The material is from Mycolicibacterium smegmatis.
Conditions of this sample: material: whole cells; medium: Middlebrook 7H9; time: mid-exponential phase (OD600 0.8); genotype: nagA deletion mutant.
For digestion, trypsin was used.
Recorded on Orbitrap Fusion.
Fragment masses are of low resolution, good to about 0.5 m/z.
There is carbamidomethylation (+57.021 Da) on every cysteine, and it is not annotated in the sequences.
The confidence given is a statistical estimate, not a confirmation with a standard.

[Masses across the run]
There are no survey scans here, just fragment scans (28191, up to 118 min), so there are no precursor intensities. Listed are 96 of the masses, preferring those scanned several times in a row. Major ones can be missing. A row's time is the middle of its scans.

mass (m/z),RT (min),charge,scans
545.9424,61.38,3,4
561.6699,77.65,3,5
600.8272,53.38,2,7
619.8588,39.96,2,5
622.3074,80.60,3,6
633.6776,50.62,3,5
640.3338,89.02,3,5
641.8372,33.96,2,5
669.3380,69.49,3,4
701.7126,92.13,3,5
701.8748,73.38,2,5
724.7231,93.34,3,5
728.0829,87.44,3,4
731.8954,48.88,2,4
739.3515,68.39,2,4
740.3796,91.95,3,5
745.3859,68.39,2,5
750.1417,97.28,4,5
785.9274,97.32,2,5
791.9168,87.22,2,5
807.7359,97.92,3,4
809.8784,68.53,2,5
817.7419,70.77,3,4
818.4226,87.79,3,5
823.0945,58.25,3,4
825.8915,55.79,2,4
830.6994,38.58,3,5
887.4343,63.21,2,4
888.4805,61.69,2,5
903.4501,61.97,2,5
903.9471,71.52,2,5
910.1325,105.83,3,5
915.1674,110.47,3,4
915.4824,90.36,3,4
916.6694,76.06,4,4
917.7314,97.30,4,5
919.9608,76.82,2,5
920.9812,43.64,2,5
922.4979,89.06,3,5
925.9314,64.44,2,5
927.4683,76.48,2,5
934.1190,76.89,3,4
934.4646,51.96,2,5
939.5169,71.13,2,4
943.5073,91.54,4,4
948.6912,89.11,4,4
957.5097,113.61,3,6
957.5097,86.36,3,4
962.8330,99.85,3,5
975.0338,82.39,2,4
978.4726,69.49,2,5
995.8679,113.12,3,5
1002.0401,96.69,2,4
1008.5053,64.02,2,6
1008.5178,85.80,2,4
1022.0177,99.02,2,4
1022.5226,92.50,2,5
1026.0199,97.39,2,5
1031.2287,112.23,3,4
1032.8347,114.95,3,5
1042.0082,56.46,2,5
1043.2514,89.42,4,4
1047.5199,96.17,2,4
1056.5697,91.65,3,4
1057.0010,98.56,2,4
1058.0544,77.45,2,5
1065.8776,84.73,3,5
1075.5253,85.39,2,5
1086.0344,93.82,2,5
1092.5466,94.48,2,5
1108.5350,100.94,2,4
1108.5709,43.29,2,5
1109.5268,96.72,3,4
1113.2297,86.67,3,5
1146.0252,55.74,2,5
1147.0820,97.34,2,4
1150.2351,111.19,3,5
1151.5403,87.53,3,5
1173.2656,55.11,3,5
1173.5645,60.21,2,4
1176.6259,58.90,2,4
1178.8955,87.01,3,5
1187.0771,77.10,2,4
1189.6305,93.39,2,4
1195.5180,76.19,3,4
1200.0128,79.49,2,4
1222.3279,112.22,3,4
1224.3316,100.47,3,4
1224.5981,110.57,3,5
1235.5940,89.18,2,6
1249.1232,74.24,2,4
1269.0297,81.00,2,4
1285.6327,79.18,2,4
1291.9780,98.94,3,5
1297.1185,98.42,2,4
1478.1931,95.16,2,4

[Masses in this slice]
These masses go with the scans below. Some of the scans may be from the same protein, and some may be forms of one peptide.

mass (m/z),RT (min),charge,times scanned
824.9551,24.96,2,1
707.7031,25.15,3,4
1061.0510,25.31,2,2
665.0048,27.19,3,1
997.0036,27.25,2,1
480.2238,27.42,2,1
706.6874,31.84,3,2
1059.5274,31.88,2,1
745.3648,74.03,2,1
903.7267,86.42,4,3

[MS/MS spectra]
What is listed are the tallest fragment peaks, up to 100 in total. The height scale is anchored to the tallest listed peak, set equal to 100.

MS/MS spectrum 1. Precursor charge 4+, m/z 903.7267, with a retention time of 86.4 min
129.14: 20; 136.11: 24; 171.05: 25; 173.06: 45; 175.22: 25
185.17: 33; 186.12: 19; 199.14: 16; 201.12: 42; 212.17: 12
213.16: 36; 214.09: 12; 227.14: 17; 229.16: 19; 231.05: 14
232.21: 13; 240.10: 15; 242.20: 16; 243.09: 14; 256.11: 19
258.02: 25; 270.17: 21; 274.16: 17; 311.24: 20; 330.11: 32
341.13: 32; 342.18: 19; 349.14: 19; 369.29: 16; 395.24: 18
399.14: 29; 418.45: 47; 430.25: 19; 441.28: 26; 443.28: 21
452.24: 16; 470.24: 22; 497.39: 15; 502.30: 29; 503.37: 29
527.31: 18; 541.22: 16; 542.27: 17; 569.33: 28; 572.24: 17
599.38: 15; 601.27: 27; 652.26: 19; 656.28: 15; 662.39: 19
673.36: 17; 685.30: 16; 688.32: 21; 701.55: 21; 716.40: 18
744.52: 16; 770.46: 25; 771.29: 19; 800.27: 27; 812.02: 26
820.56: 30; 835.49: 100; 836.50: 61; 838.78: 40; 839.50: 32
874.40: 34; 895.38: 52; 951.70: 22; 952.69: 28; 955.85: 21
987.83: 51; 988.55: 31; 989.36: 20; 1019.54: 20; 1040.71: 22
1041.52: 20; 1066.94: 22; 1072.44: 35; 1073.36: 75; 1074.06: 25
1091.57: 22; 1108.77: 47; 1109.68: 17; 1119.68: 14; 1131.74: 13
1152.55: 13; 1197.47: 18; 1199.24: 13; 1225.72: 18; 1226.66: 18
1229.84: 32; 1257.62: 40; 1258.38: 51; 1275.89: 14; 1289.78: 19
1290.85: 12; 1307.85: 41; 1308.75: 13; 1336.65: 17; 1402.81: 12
Proposed sequence: SIEQTEVLVVGGGQAGIAM[Oxidation]SEHLGLQGVPHVVVER
Chance of being right: 99%
Annotation:
  835.49 y7
  836.50 y7 M+1
  987.83 y18^2
  418.45 y7^2
  173.06 a2
  201.12 b2
  1257.62 y25^2
  838.78 y25^3
  1072.44 y20^2
  330.11 b3
  502.30 y4
  601.27 y5
  441.28 b4-NH3
  770.46 y14^2 or b7-NH3
  175.22 y1
  688.32 b6
  1289.78 y12
  542.27 b5-NH3
  541.22 b5-H2O
  1119.68 y10
  1290.85 y12 M+1
  1402.81 y13

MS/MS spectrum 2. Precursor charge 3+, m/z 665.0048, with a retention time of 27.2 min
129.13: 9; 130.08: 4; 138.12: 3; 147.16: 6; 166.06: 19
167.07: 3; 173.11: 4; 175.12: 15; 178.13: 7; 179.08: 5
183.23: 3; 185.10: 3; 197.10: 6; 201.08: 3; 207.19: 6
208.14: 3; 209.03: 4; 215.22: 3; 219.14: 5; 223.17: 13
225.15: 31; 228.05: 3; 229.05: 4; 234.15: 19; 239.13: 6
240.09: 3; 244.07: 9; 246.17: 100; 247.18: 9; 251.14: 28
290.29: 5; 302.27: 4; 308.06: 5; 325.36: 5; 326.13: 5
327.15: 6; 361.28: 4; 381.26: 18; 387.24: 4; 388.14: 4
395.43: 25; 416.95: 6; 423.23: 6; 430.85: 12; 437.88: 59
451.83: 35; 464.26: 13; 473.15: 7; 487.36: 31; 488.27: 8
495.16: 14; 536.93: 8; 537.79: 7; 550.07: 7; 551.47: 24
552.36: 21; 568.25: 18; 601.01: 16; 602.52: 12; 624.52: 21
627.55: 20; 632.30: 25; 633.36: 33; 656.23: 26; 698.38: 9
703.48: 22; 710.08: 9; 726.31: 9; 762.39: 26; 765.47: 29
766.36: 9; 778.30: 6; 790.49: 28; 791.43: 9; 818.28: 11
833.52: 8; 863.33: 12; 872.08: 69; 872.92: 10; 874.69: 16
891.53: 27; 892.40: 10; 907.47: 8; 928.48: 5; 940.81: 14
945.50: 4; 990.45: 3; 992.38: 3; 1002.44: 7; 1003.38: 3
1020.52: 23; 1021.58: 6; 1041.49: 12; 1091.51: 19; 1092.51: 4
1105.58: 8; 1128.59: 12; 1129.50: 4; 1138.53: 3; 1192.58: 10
Proposed sequence: IHGRPGFHAETSAGTIDAR
Chance of being right: 99%
Annotation:
  246.17 y2
  872.08 y17^2
  451.83 b8^2
  487.36 b9^2
  765.47 b7 or y15^2
  251.14 b2
  790.49 y8
  891.53 y9
  632.30 y6
  1020.52 y10
  703.48 y7
  627.55 y18^3
  1091.51 y11
  874.69 b17^2
  175.12 y1
  940.81 y18^2
  464.26 b4
  223.17 a2
  602.52 b11^2
  892.40 y9 M+1
  710.08 b14^2
  791.43 y8 M+1
  1021.58 y10 M+1
  290.29 b3-H2O
  1092.51 y11 M+1
  361.28 y3

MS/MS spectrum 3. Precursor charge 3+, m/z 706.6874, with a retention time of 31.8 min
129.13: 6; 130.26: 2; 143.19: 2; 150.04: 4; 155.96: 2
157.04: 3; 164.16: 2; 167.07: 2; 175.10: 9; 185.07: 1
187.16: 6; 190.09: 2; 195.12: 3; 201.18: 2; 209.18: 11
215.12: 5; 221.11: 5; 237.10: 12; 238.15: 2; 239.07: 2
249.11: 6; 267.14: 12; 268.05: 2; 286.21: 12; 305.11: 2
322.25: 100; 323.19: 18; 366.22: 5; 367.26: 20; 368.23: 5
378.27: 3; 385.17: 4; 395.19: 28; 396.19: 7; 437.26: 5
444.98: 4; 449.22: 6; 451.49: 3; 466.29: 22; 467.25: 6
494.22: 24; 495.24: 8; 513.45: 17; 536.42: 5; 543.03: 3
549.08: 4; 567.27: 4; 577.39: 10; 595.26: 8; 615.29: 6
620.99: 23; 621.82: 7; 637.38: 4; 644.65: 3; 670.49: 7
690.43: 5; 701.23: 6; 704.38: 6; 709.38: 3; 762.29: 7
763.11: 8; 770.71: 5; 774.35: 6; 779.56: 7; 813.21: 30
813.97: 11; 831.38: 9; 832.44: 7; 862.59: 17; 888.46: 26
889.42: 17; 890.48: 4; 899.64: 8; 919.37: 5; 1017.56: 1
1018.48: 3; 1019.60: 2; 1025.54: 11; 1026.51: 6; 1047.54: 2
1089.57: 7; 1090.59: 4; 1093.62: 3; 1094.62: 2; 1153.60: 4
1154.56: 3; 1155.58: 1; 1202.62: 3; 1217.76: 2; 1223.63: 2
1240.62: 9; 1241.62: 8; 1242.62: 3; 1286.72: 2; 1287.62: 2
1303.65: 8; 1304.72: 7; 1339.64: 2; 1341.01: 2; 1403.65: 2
Proposed sequence: GAEHVTIAVSGAHGGHTVDFR
Chance of being right: 99%
Annotation:
  322.25 y2
  813.21 y16^2
  395.19 b4
  888.46 y8
  494.22 b5
  620.99 y12^2
  466.29 a5
  367.26 a4
  513.45 y9^2
  862.59 y17^2
  889.42 y8 M+1
  1025.54 y9
  577.39 y11^2
  1240.62 y12
  831.38 y7
  175.10 y1
  595.26 b6
  1241.62 y12 M+1
  495.24 b5 M+1
  670.49 y13^2
  779.56 b8
  396.19 b4 M+1
  774.35 y6
  1026.51 y9 M+1
  129.13 b2
  437.26 y3
  690.43 b7-H2O
  567.27 a6
  637.38 y5
  1153.60 y11
  1154.56 y11 M+1
  1093.62 b12
  1094.62 b12 M+1
  1339.64 y13
  1287.62 b14

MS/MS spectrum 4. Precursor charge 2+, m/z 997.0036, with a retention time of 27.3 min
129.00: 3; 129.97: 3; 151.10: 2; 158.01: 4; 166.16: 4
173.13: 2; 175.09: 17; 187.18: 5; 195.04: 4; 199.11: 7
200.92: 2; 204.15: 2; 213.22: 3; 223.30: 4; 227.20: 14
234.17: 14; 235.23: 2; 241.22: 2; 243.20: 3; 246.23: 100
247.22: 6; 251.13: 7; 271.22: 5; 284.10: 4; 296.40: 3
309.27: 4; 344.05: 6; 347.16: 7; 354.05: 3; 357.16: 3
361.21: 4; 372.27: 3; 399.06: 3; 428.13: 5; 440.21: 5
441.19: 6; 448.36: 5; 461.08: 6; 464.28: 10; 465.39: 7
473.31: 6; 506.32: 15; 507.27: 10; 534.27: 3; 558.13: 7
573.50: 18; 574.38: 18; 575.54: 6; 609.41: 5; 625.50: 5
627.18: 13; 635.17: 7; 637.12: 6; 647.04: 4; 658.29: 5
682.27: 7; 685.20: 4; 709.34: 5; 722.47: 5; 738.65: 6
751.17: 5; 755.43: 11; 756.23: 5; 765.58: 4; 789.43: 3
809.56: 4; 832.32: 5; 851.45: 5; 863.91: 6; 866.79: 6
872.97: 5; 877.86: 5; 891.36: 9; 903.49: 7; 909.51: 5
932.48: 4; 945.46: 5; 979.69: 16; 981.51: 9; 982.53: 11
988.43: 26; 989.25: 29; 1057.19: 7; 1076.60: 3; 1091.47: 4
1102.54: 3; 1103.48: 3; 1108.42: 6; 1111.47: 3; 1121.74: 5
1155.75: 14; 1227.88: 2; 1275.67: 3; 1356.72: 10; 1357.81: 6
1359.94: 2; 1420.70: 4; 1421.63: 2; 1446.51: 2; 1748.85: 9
The same neutral mass as scan 2, in a different charge state and at about the same time. The peaks in common include scan 2's b2, b4, y1, y2, y3, y9 and y11.
Proposed sequence: IHGRPGFHAETSAGTIDAR
Chance of being right: 99%
Annotation:
  246.23 y2
  175.09 y1
  234.17 b2-NH3
  464.28 b4
  891.36 y9
  251.13 b2
  344.05 y3-NH3
  945.46 a9
  158.01 y1-NH3
  1091.47 y11
  361.21 y3
  1102.54 b10

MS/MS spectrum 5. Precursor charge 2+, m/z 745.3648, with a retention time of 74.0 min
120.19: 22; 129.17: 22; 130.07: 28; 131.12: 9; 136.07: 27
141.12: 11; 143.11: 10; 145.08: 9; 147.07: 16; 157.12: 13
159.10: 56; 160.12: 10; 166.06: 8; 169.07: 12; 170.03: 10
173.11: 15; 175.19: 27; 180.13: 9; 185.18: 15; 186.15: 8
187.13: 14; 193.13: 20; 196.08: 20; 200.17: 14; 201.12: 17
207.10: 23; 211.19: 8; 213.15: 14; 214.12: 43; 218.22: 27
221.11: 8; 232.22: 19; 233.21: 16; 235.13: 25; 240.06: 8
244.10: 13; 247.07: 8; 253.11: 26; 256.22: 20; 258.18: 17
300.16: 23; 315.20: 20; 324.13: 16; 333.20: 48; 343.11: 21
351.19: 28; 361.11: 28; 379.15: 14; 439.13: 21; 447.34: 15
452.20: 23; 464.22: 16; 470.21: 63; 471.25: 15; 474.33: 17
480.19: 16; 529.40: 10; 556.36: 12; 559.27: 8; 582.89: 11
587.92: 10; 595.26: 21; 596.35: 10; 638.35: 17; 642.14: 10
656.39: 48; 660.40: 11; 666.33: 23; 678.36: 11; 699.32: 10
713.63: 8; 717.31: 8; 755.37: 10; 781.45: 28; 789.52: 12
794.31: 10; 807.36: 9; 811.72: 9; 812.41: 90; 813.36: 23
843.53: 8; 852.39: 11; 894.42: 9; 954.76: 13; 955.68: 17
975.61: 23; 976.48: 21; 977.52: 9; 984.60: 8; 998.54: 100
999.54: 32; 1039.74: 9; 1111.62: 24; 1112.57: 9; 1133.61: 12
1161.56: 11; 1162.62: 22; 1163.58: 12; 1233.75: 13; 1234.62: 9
Proposed sequence: GSSFLWGVWHDAK
Chance of being right: 99%
Annotation:
  998.54 y8
  812.41 y7
  470.21 y4
  159.10 imm W
  333.20 y3
  656.39 y5
  214.12 b3-H2O
  999.54 y8 M+1
  351.19 a4
  361.11 b4-H2O
  218.22 y2
  1111.62 y9
  813.36 y7 M+1
  129.17 y1-H2O
  120.19 imm F
  315.20 y3-H2O
  232.22 b3
  201.12 y2-NH3
  638.35 y5-H2O
  474.33 b5-H2O
  147.07 y1
  471.25 y4 M+1
  379.15 b4
  200.17 y2-H2O
  556.36 y9^2
  678.36 b6
  660.40 b6-H2O
  755.37 y6
  145.08 b2
  1112.57 y9 M+1

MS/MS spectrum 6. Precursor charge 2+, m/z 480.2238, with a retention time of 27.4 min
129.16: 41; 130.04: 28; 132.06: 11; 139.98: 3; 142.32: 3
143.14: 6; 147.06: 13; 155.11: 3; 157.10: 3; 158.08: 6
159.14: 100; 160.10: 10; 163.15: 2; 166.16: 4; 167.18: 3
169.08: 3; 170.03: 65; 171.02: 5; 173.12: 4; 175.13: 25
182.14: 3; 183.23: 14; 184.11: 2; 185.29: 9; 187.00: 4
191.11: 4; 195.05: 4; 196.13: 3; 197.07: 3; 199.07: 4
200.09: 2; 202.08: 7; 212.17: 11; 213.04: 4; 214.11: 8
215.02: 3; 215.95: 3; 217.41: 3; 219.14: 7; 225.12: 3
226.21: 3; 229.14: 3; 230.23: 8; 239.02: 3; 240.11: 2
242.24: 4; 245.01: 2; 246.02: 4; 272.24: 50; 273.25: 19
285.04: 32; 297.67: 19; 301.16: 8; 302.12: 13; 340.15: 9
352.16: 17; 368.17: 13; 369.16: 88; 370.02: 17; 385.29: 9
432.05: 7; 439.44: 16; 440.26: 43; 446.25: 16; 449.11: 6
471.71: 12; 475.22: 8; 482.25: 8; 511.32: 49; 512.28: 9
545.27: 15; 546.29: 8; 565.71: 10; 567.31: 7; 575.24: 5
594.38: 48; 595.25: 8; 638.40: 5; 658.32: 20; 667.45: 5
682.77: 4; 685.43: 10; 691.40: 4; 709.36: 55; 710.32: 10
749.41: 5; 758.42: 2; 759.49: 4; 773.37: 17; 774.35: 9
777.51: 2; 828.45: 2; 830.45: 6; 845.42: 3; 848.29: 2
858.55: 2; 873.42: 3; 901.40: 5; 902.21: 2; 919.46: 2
Proposed sequence: WDM[Oxidation]AAPPR
Chance of being right: 99%
Annotation:
  369.16 y3
  272.24 y2
  511.32 y5
  440.26 y4
  175.13 y1
  658.32 y6
  773.37 y7
  352.16 y3-NH3
  370.02 y3 M+1
  302.12 b2
  512.28 y5 M+1
  774.35 y7 M+1
  158.08 y1-NH3
  449.11 b3
  157.10 y1-H2O

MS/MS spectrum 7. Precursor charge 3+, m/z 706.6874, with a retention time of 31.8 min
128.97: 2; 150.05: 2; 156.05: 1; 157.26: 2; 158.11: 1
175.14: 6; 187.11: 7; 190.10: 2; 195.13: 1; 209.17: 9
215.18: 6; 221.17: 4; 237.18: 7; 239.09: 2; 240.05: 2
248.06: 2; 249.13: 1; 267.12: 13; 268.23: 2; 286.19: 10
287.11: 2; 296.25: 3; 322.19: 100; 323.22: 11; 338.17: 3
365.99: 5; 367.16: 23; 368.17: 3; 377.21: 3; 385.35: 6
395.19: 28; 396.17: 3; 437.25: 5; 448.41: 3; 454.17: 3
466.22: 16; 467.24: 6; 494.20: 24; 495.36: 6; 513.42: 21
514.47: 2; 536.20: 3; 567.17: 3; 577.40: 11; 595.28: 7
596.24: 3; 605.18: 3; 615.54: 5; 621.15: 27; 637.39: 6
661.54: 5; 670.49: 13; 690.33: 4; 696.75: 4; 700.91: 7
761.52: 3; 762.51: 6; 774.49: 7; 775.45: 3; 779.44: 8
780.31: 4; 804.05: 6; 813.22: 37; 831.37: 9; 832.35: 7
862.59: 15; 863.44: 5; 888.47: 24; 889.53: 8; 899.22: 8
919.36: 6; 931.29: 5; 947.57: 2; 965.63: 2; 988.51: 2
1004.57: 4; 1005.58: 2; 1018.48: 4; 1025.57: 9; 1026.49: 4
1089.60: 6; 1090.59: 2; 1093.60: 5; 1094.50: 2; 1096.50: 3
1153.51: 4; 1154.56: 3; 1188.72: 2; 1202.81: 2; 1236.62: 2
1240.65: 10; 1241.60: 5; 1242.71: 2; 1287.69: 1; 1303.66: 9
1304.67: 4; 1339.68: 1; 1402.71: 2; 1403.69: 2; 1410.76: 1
The same precursor as scan 3 and at about the same time. The peaks in common include scan 3's y9^2, y11, y11^2, y12, y13, y13^2, y16^2 and y17^2.
Proposed sequence: GAEHVTIAVSGAHGGHTVDFR
Chance of being right: 99%
Annotation:
  322.19 y2
  813.22 y16^2
  395.19 b4
  621.15 y12^2 or y18^3
  494.20 b5
  888.47 y8
  367.16 a4
  513.42 y9^2
  466.22 a5
  862.59 y17^2
  670.49 y13^2
  577.40 y11^2
  1240.65 y12
  1025.57 y9
  831.37 y7
  779.44 b8
  899.22 b19^2
  889.53 y8 M+1
  595.28 b6
  774.49 y6
  175.14 y1
  762.51 y15^2
  495.36 b5 M+1
  637.39 y5
  1241.60 y12 M+1
  1093.60 b12
  437.25 y3
  690.33 b7-H2O
  1026.49 y9 M+1
  780.31 b8 M+1
  1004.57 b11-H2O
  1153.51 y11
  396.17 b4 M+1
  377.21 b4-H2O
  775.45 y6 M+1
  536.20 y4
  1096.50 y10
  596.24 b6 M+1
  1154.56 y11 M+1
  965.63 b10
  1094.50 b12 M+1
  1005.58 b11-H2O M+1
  1339.68 y13
  1410.76 y14
  1287.69 b14

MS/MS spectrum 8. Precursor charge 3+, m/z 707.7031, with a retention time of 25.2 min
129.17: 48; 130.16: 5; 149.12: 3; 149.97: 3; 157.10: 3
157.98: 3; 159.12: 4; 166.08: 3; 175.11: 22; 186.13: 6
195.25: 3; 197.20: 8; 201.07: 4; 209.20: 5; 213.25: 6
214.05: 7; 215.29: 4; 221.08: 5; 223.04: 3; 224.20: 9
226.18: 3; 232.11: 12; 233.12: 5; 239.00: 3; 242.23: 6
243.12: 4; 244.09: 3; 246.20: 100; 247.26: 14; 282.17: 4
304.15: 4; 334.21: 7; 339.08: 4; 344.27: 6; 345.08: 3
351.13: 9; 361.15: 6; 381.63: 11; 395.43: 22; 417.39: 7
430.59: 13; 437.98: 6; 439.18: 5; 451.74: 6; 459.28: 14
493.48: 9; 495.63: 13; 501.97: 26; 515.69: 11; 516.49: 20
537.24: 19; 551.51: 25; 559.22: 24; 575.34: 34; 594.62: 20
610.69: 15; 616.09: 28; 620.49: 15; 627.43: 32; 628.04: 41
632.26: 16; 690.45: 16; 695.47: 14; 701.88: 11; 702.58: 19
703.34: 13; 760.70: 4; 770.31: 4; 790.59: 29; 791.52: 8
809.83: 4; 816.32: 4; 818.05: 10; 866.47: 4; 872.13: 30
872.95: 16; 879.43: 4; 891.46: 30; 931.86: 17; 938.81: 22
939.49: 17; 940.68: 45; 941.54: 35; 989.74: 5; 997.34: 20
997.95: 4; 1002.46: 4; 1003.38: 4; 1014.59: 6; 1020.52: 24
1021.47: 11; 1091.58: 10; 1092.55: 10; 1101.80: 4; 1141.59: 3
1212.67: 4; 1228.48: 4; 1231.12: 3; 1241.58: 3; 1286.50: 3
Relative to scan 4, the neutral mass is about 128.09 Da heavier. The peaks in common include that scan's y1, y2, y3, y9 and y11.
Proposed sequence: KIHGRPGFHAETSAGTIDAR
Chance of being right: 99%
Annotation:
  246.20 y2
  940.68 y18^2
  575.34 y5
  627.43 y18^3
  872.13 y17^2
  891.46 y9
  616.09 b11^2
  501.97 y10-H2O^2
  551.51 b10^2
  1020.52 y10
  175.11 y1
  938.81 b18^2
  997.34 y19^2
  537.24 y11-H2O^2
  632.26 y6
  459.28 y13^3
  1021.47 y10 M+1
  1091.58 y11
  224.20 b2-H2O
  361.15 y3
  242.23 b2
  1212.67 b11-H2O
  157.10 y1-H2O

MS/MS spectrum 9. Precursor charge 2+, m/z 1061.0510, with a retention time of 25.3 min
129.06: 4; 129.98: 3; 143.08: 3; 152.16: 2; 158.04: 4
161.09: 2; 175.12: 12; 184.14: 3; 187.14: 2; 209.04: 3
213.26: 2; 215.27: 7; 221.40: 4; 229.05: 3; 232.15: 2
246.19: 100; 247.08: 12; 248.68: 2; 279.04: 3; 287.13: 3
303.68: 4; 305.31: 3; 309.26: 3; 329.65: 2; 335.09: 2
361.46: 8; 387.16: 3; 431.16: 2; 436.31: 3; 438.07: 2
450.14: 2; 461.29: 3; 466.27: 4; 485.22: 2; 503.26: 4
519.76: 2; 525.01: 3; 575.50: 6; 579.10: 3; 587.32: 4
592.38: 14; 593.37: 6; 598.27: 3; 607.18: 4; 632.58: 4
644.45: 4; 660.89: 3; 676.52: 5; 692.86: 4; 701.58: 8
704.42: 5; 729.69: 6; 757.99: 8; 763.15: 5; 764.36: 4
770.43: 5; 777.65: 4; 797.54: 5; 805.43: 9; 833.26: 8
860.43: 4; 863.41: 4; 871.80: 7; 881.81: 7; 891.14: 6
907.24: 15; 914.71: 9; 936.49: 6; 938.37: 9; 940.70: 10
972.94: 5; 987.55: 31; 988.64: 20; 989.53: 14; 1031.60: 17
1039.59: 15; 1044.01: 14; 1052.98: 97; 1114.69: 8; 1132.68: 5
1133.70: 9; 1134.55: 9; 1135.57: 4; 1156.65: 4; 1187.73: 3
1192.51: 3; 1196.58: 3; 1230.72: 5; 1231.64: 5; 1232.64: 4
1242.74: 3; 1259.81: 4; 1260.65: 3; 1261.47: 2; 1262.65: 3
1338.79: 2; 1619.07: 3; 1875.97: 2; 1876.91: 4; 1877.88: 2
The same neutral mass as scan 8, in a different charge state and at about the same time. The peaks in common include that scan's b18^2, y1, y2 and y18^2.
Proposed sequence: KIHGRPGFHAETSAGTIDAR
Chance of being right: 99%
Annotation:
  246.19 y2
  1052.98 prec-NH3^2
  592.38 b5
  175.12 y1
  940.70 y18^2
  938.37 b18^2
  361.46 y3 or b3-H2O
  593.37 b5 M+1
  1230.72 b11
  1231.64 b11 M+1
  158.04 y1-NH3
  436.31 b4
  1875.97 b18

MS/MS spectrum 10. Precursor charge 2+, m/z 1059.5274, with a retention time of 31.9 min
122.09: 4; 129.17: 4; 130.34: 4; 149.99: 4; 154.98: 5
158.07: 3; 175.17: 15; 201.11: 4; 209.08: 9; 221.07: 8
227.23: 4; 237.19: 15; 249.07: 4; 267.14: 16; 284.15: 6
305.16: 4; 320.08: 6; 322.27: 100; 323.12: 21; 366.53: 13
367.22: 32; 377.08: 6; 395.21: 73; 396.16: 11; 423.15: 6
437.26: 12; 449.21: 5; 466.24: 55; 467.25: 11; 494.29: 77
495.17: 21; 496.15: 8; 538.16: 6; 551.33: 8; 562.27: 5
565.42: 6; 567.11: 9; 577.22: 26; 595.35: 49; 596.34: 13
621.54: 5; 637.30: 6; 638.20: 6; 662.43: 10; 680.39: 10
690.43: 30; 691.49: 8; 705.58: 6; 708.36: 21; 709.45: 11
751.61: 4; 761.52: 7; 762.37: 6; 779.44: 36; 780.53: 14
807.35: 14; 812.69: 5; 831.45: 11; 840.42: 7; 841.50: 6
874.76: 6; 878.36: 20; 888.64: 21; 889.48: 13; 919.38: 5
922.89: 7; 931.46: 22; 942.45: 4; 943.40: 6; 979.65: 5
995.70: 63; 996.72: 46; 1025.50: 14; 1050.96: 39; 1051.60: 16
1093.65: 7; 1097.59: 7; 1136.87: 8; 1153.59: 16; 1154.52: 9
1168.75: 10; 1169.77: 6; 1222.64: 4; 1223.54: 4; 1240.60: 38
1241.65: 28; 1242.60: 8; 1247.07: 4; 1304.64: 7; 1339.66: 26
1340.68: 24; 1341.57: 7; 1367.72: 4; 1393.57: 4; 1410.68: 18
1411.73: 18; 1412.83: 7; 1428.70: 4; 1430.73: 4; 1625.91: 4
The same neutral mass as scan 3, in a different charge state and at about the same time. The peaks in common include that scan's y3, y5, y7, y8, y9, y11, y12 and y13.
Proposed sequence: GAEHVTIAVSGAHGGHTVDFR
Chance of being right: 99%
Annotation:
  322.27 y2
  494.29 b5
  395.21 b4
  995.70 y19^2
  466.24 a5
  595.35 b6
  1050.96 prec-H2O^2
  1240.60 y12
  779.44 b8
  367.22 a4
  690.43 b7-H2O
  1241.65 y12 M+1
  577.22 b6-H2O or y11^2
  1339.66 y13
  1340.68 y13 M+1
  888.64 y8
  495.17 b5 M+1
  708.36 b7
  878.36 b9
  1411.73 y14 M+1
  1410.68 y14
  1153.59 y11
  175.17 y1
  780.53 b8 M+1
  1025.50 y9
  596.34 b6 M+1
  889.48 y8 M+1
  437.26 y3
  709.45 b7 M+1
  396.16 b4 M+1
  831.45 y7
  680.39 a7
  1154.52 y11 M+1
  691.49 b7-H2O M+1
  1093.65 b12
  761.52 b8-H2O
  637.30 y5
  1223.54 y12-NH3
  129.17 b2
  305.16 y2-NH3
  1222.64 y12-H2O
  158.07 y1-NH3

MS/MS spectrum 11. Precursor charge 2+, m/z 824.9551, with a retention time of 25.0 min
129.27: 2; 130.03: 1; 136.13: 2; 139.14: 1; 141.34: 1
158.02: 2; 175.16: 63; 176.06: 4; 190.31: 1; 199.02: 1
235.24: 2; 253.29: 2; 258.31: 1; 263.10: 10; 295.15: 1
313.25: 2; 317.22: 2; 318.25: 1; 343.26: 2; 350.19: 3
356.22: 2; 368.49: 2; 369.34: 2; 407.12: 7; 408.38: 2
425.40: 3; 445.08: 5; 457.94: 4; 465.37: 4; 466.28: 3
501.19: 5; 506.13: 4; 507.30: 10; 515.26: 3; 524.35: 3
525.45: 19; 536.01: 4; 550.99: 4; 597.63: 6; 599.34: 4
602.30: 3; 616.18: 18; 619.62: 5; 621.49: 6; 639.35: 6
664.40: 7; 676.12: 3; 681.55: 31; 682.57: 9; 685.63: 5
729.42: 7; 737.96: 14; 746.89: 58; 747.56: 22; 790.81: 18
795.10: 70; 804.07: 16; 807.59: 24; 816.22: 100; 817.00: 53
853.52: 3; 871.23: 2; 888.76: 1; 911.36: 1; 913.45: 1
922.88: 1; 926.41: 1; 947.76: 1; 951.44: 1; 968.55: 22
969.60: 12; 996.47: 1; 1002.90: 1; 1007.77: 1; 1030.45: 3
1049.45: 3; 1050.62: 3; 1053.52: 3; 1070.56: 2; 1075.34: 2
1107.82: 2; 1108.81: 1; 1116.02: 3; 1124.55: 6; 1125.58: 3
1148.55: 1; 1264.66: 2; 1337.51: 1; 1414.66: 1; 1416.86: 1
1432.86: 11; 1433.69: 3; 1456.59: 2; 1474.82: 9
Proposed sequence: VYLSVGPHDRPPRR
Chance of being right: 90%
Annotation:
  816.22 prec-H2O^2
  175.16 y1
  681.55 y5
  968.55 b9
  525.45 y4
  737.96 b13^2
  969.60 b9 M+1
  263.10 b2
  507.30 y4-H2O
  1474.82 b13
  682.57 y5 M+1
  664.40 y5-NH3
  1124.55 b10
  619.62 b6
  853.52 b8
  1125.58 b10 M+1
  1030.45 y8
  235.24 a2
  136.13 imm Y
  1070.56 y9-NH3

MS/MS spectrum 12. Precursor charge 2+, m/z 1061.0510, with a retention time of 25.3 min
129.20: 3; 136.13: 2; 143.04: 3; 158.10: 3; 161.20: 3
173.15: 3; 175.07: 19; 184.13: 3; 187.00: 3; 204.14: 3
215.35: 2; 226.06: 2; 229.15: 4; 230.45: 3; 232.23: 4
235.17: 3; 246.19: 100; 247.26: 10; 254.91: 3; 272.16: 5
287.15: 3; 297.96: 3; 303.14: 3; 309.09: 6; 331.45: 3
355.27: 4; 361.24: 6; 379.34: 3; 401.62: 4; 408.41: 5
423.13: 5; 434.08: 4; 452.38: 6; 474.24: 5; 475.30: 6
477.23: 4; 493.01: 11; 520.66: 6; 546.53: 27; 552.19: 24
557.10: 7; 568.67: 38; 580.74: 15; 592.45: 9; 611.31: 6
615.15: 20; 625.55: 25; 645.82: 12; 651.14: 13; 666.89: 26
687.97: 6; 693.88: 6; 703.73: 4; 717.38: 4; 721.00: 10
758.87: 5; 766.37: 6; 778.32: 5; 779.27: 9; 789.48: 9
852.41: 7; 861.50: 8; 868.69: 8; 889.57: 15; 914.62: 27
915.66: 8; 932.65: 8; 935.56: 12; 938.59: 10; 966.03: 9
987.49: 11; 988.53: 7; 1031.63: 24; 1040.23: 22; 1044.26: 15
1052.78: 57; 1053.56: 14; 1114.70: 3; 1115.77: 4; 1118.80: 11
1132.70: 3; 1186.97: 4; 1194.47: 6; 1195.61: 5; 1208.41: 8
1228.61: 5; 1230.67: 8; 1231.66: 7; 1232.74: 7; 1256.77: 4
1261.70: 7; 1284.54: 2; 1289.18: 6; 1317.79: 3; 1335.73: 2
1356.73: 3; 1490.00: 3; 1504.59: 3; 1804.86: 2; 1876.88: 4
Same precursor as scan 9 and at about the same time. Shared peaks include that scan's b5, b11, b18^2, y1 and y2.
Proposed sequence: KIHGRPGFHAETSAGTIDAR
Chance of being right: 99%
Annotation:
  246.19 y2
  546.53 y11^2
  615.15 y12^2 or y6-NH3
  175.07 y1
  938.59 b18^2
  592.45 b5
  1230.67 b11
  1231.66 b11 M+1
  1228.61 y12
  408.41 a4
  474.24 y4
  229.15 y2-NH3
  379.34 b3
  158.10 y1-NH3

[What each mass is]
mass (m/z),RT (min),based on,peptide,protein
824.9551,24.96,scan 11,VYLSVGPHDRPPRR,Flavin-containing monooxygenase FMO (I7FGZ2)
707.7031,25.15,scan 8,KIHGRPGFHAETSAGTIDAR,Flavin-containing monooxygenase FMO (I7FGZ2)
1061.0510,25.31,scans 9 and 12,KIHGRPGFHAETSAGTIDAR,Flavin-containing monooxygenase FMO (I7FGZ2)
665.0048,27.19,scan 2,IHGRPGFHAETSAGTIDAR,Flavin-containing monooxygenase FMO (I7FGZ2)
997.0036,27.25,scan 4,IHGRPGFHAETSAGTIDAR,Flavin-containing monooxygenase FMO (I7FGZ2)
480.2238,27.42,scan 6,WDM[Oxidation]AAPPR,Flavin-containing monooxygenase FMO (I7FGZ2)
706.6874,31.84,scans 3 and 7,GAEHVTIAVSGAHGGHTVDFR,Flavin-containing monooxygenase FMO (I7FGZ2)
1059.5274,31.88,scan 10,GAEHVTIAVSGAHGGHTVDFR,Flavin-containing monooxygenase FMO (I7FGZ2)
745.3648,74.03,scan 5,GSSFLWGVWHDAK,Flavin-containing monooxygenase FMO (I7FGZ2)
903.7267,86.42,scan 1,SIEQTEVLVVGGGQAGIAM[Oxidation]SEHLGLQGVPHVVVER,Flavin-containing monooxygenase FMO (I7FGZ2)

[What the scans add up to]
- Scans 1, 2, 3, 4, 5, 6, 7, 8, 9, 10, 11 and 12: 7 peptides of Flavin-containing monooxygenase FMO (MSMEI_1641, I7FGZ2). These scans cover residues 2-36, 106-125, 191-204, 220-248 and 385-397 of its 421 residues.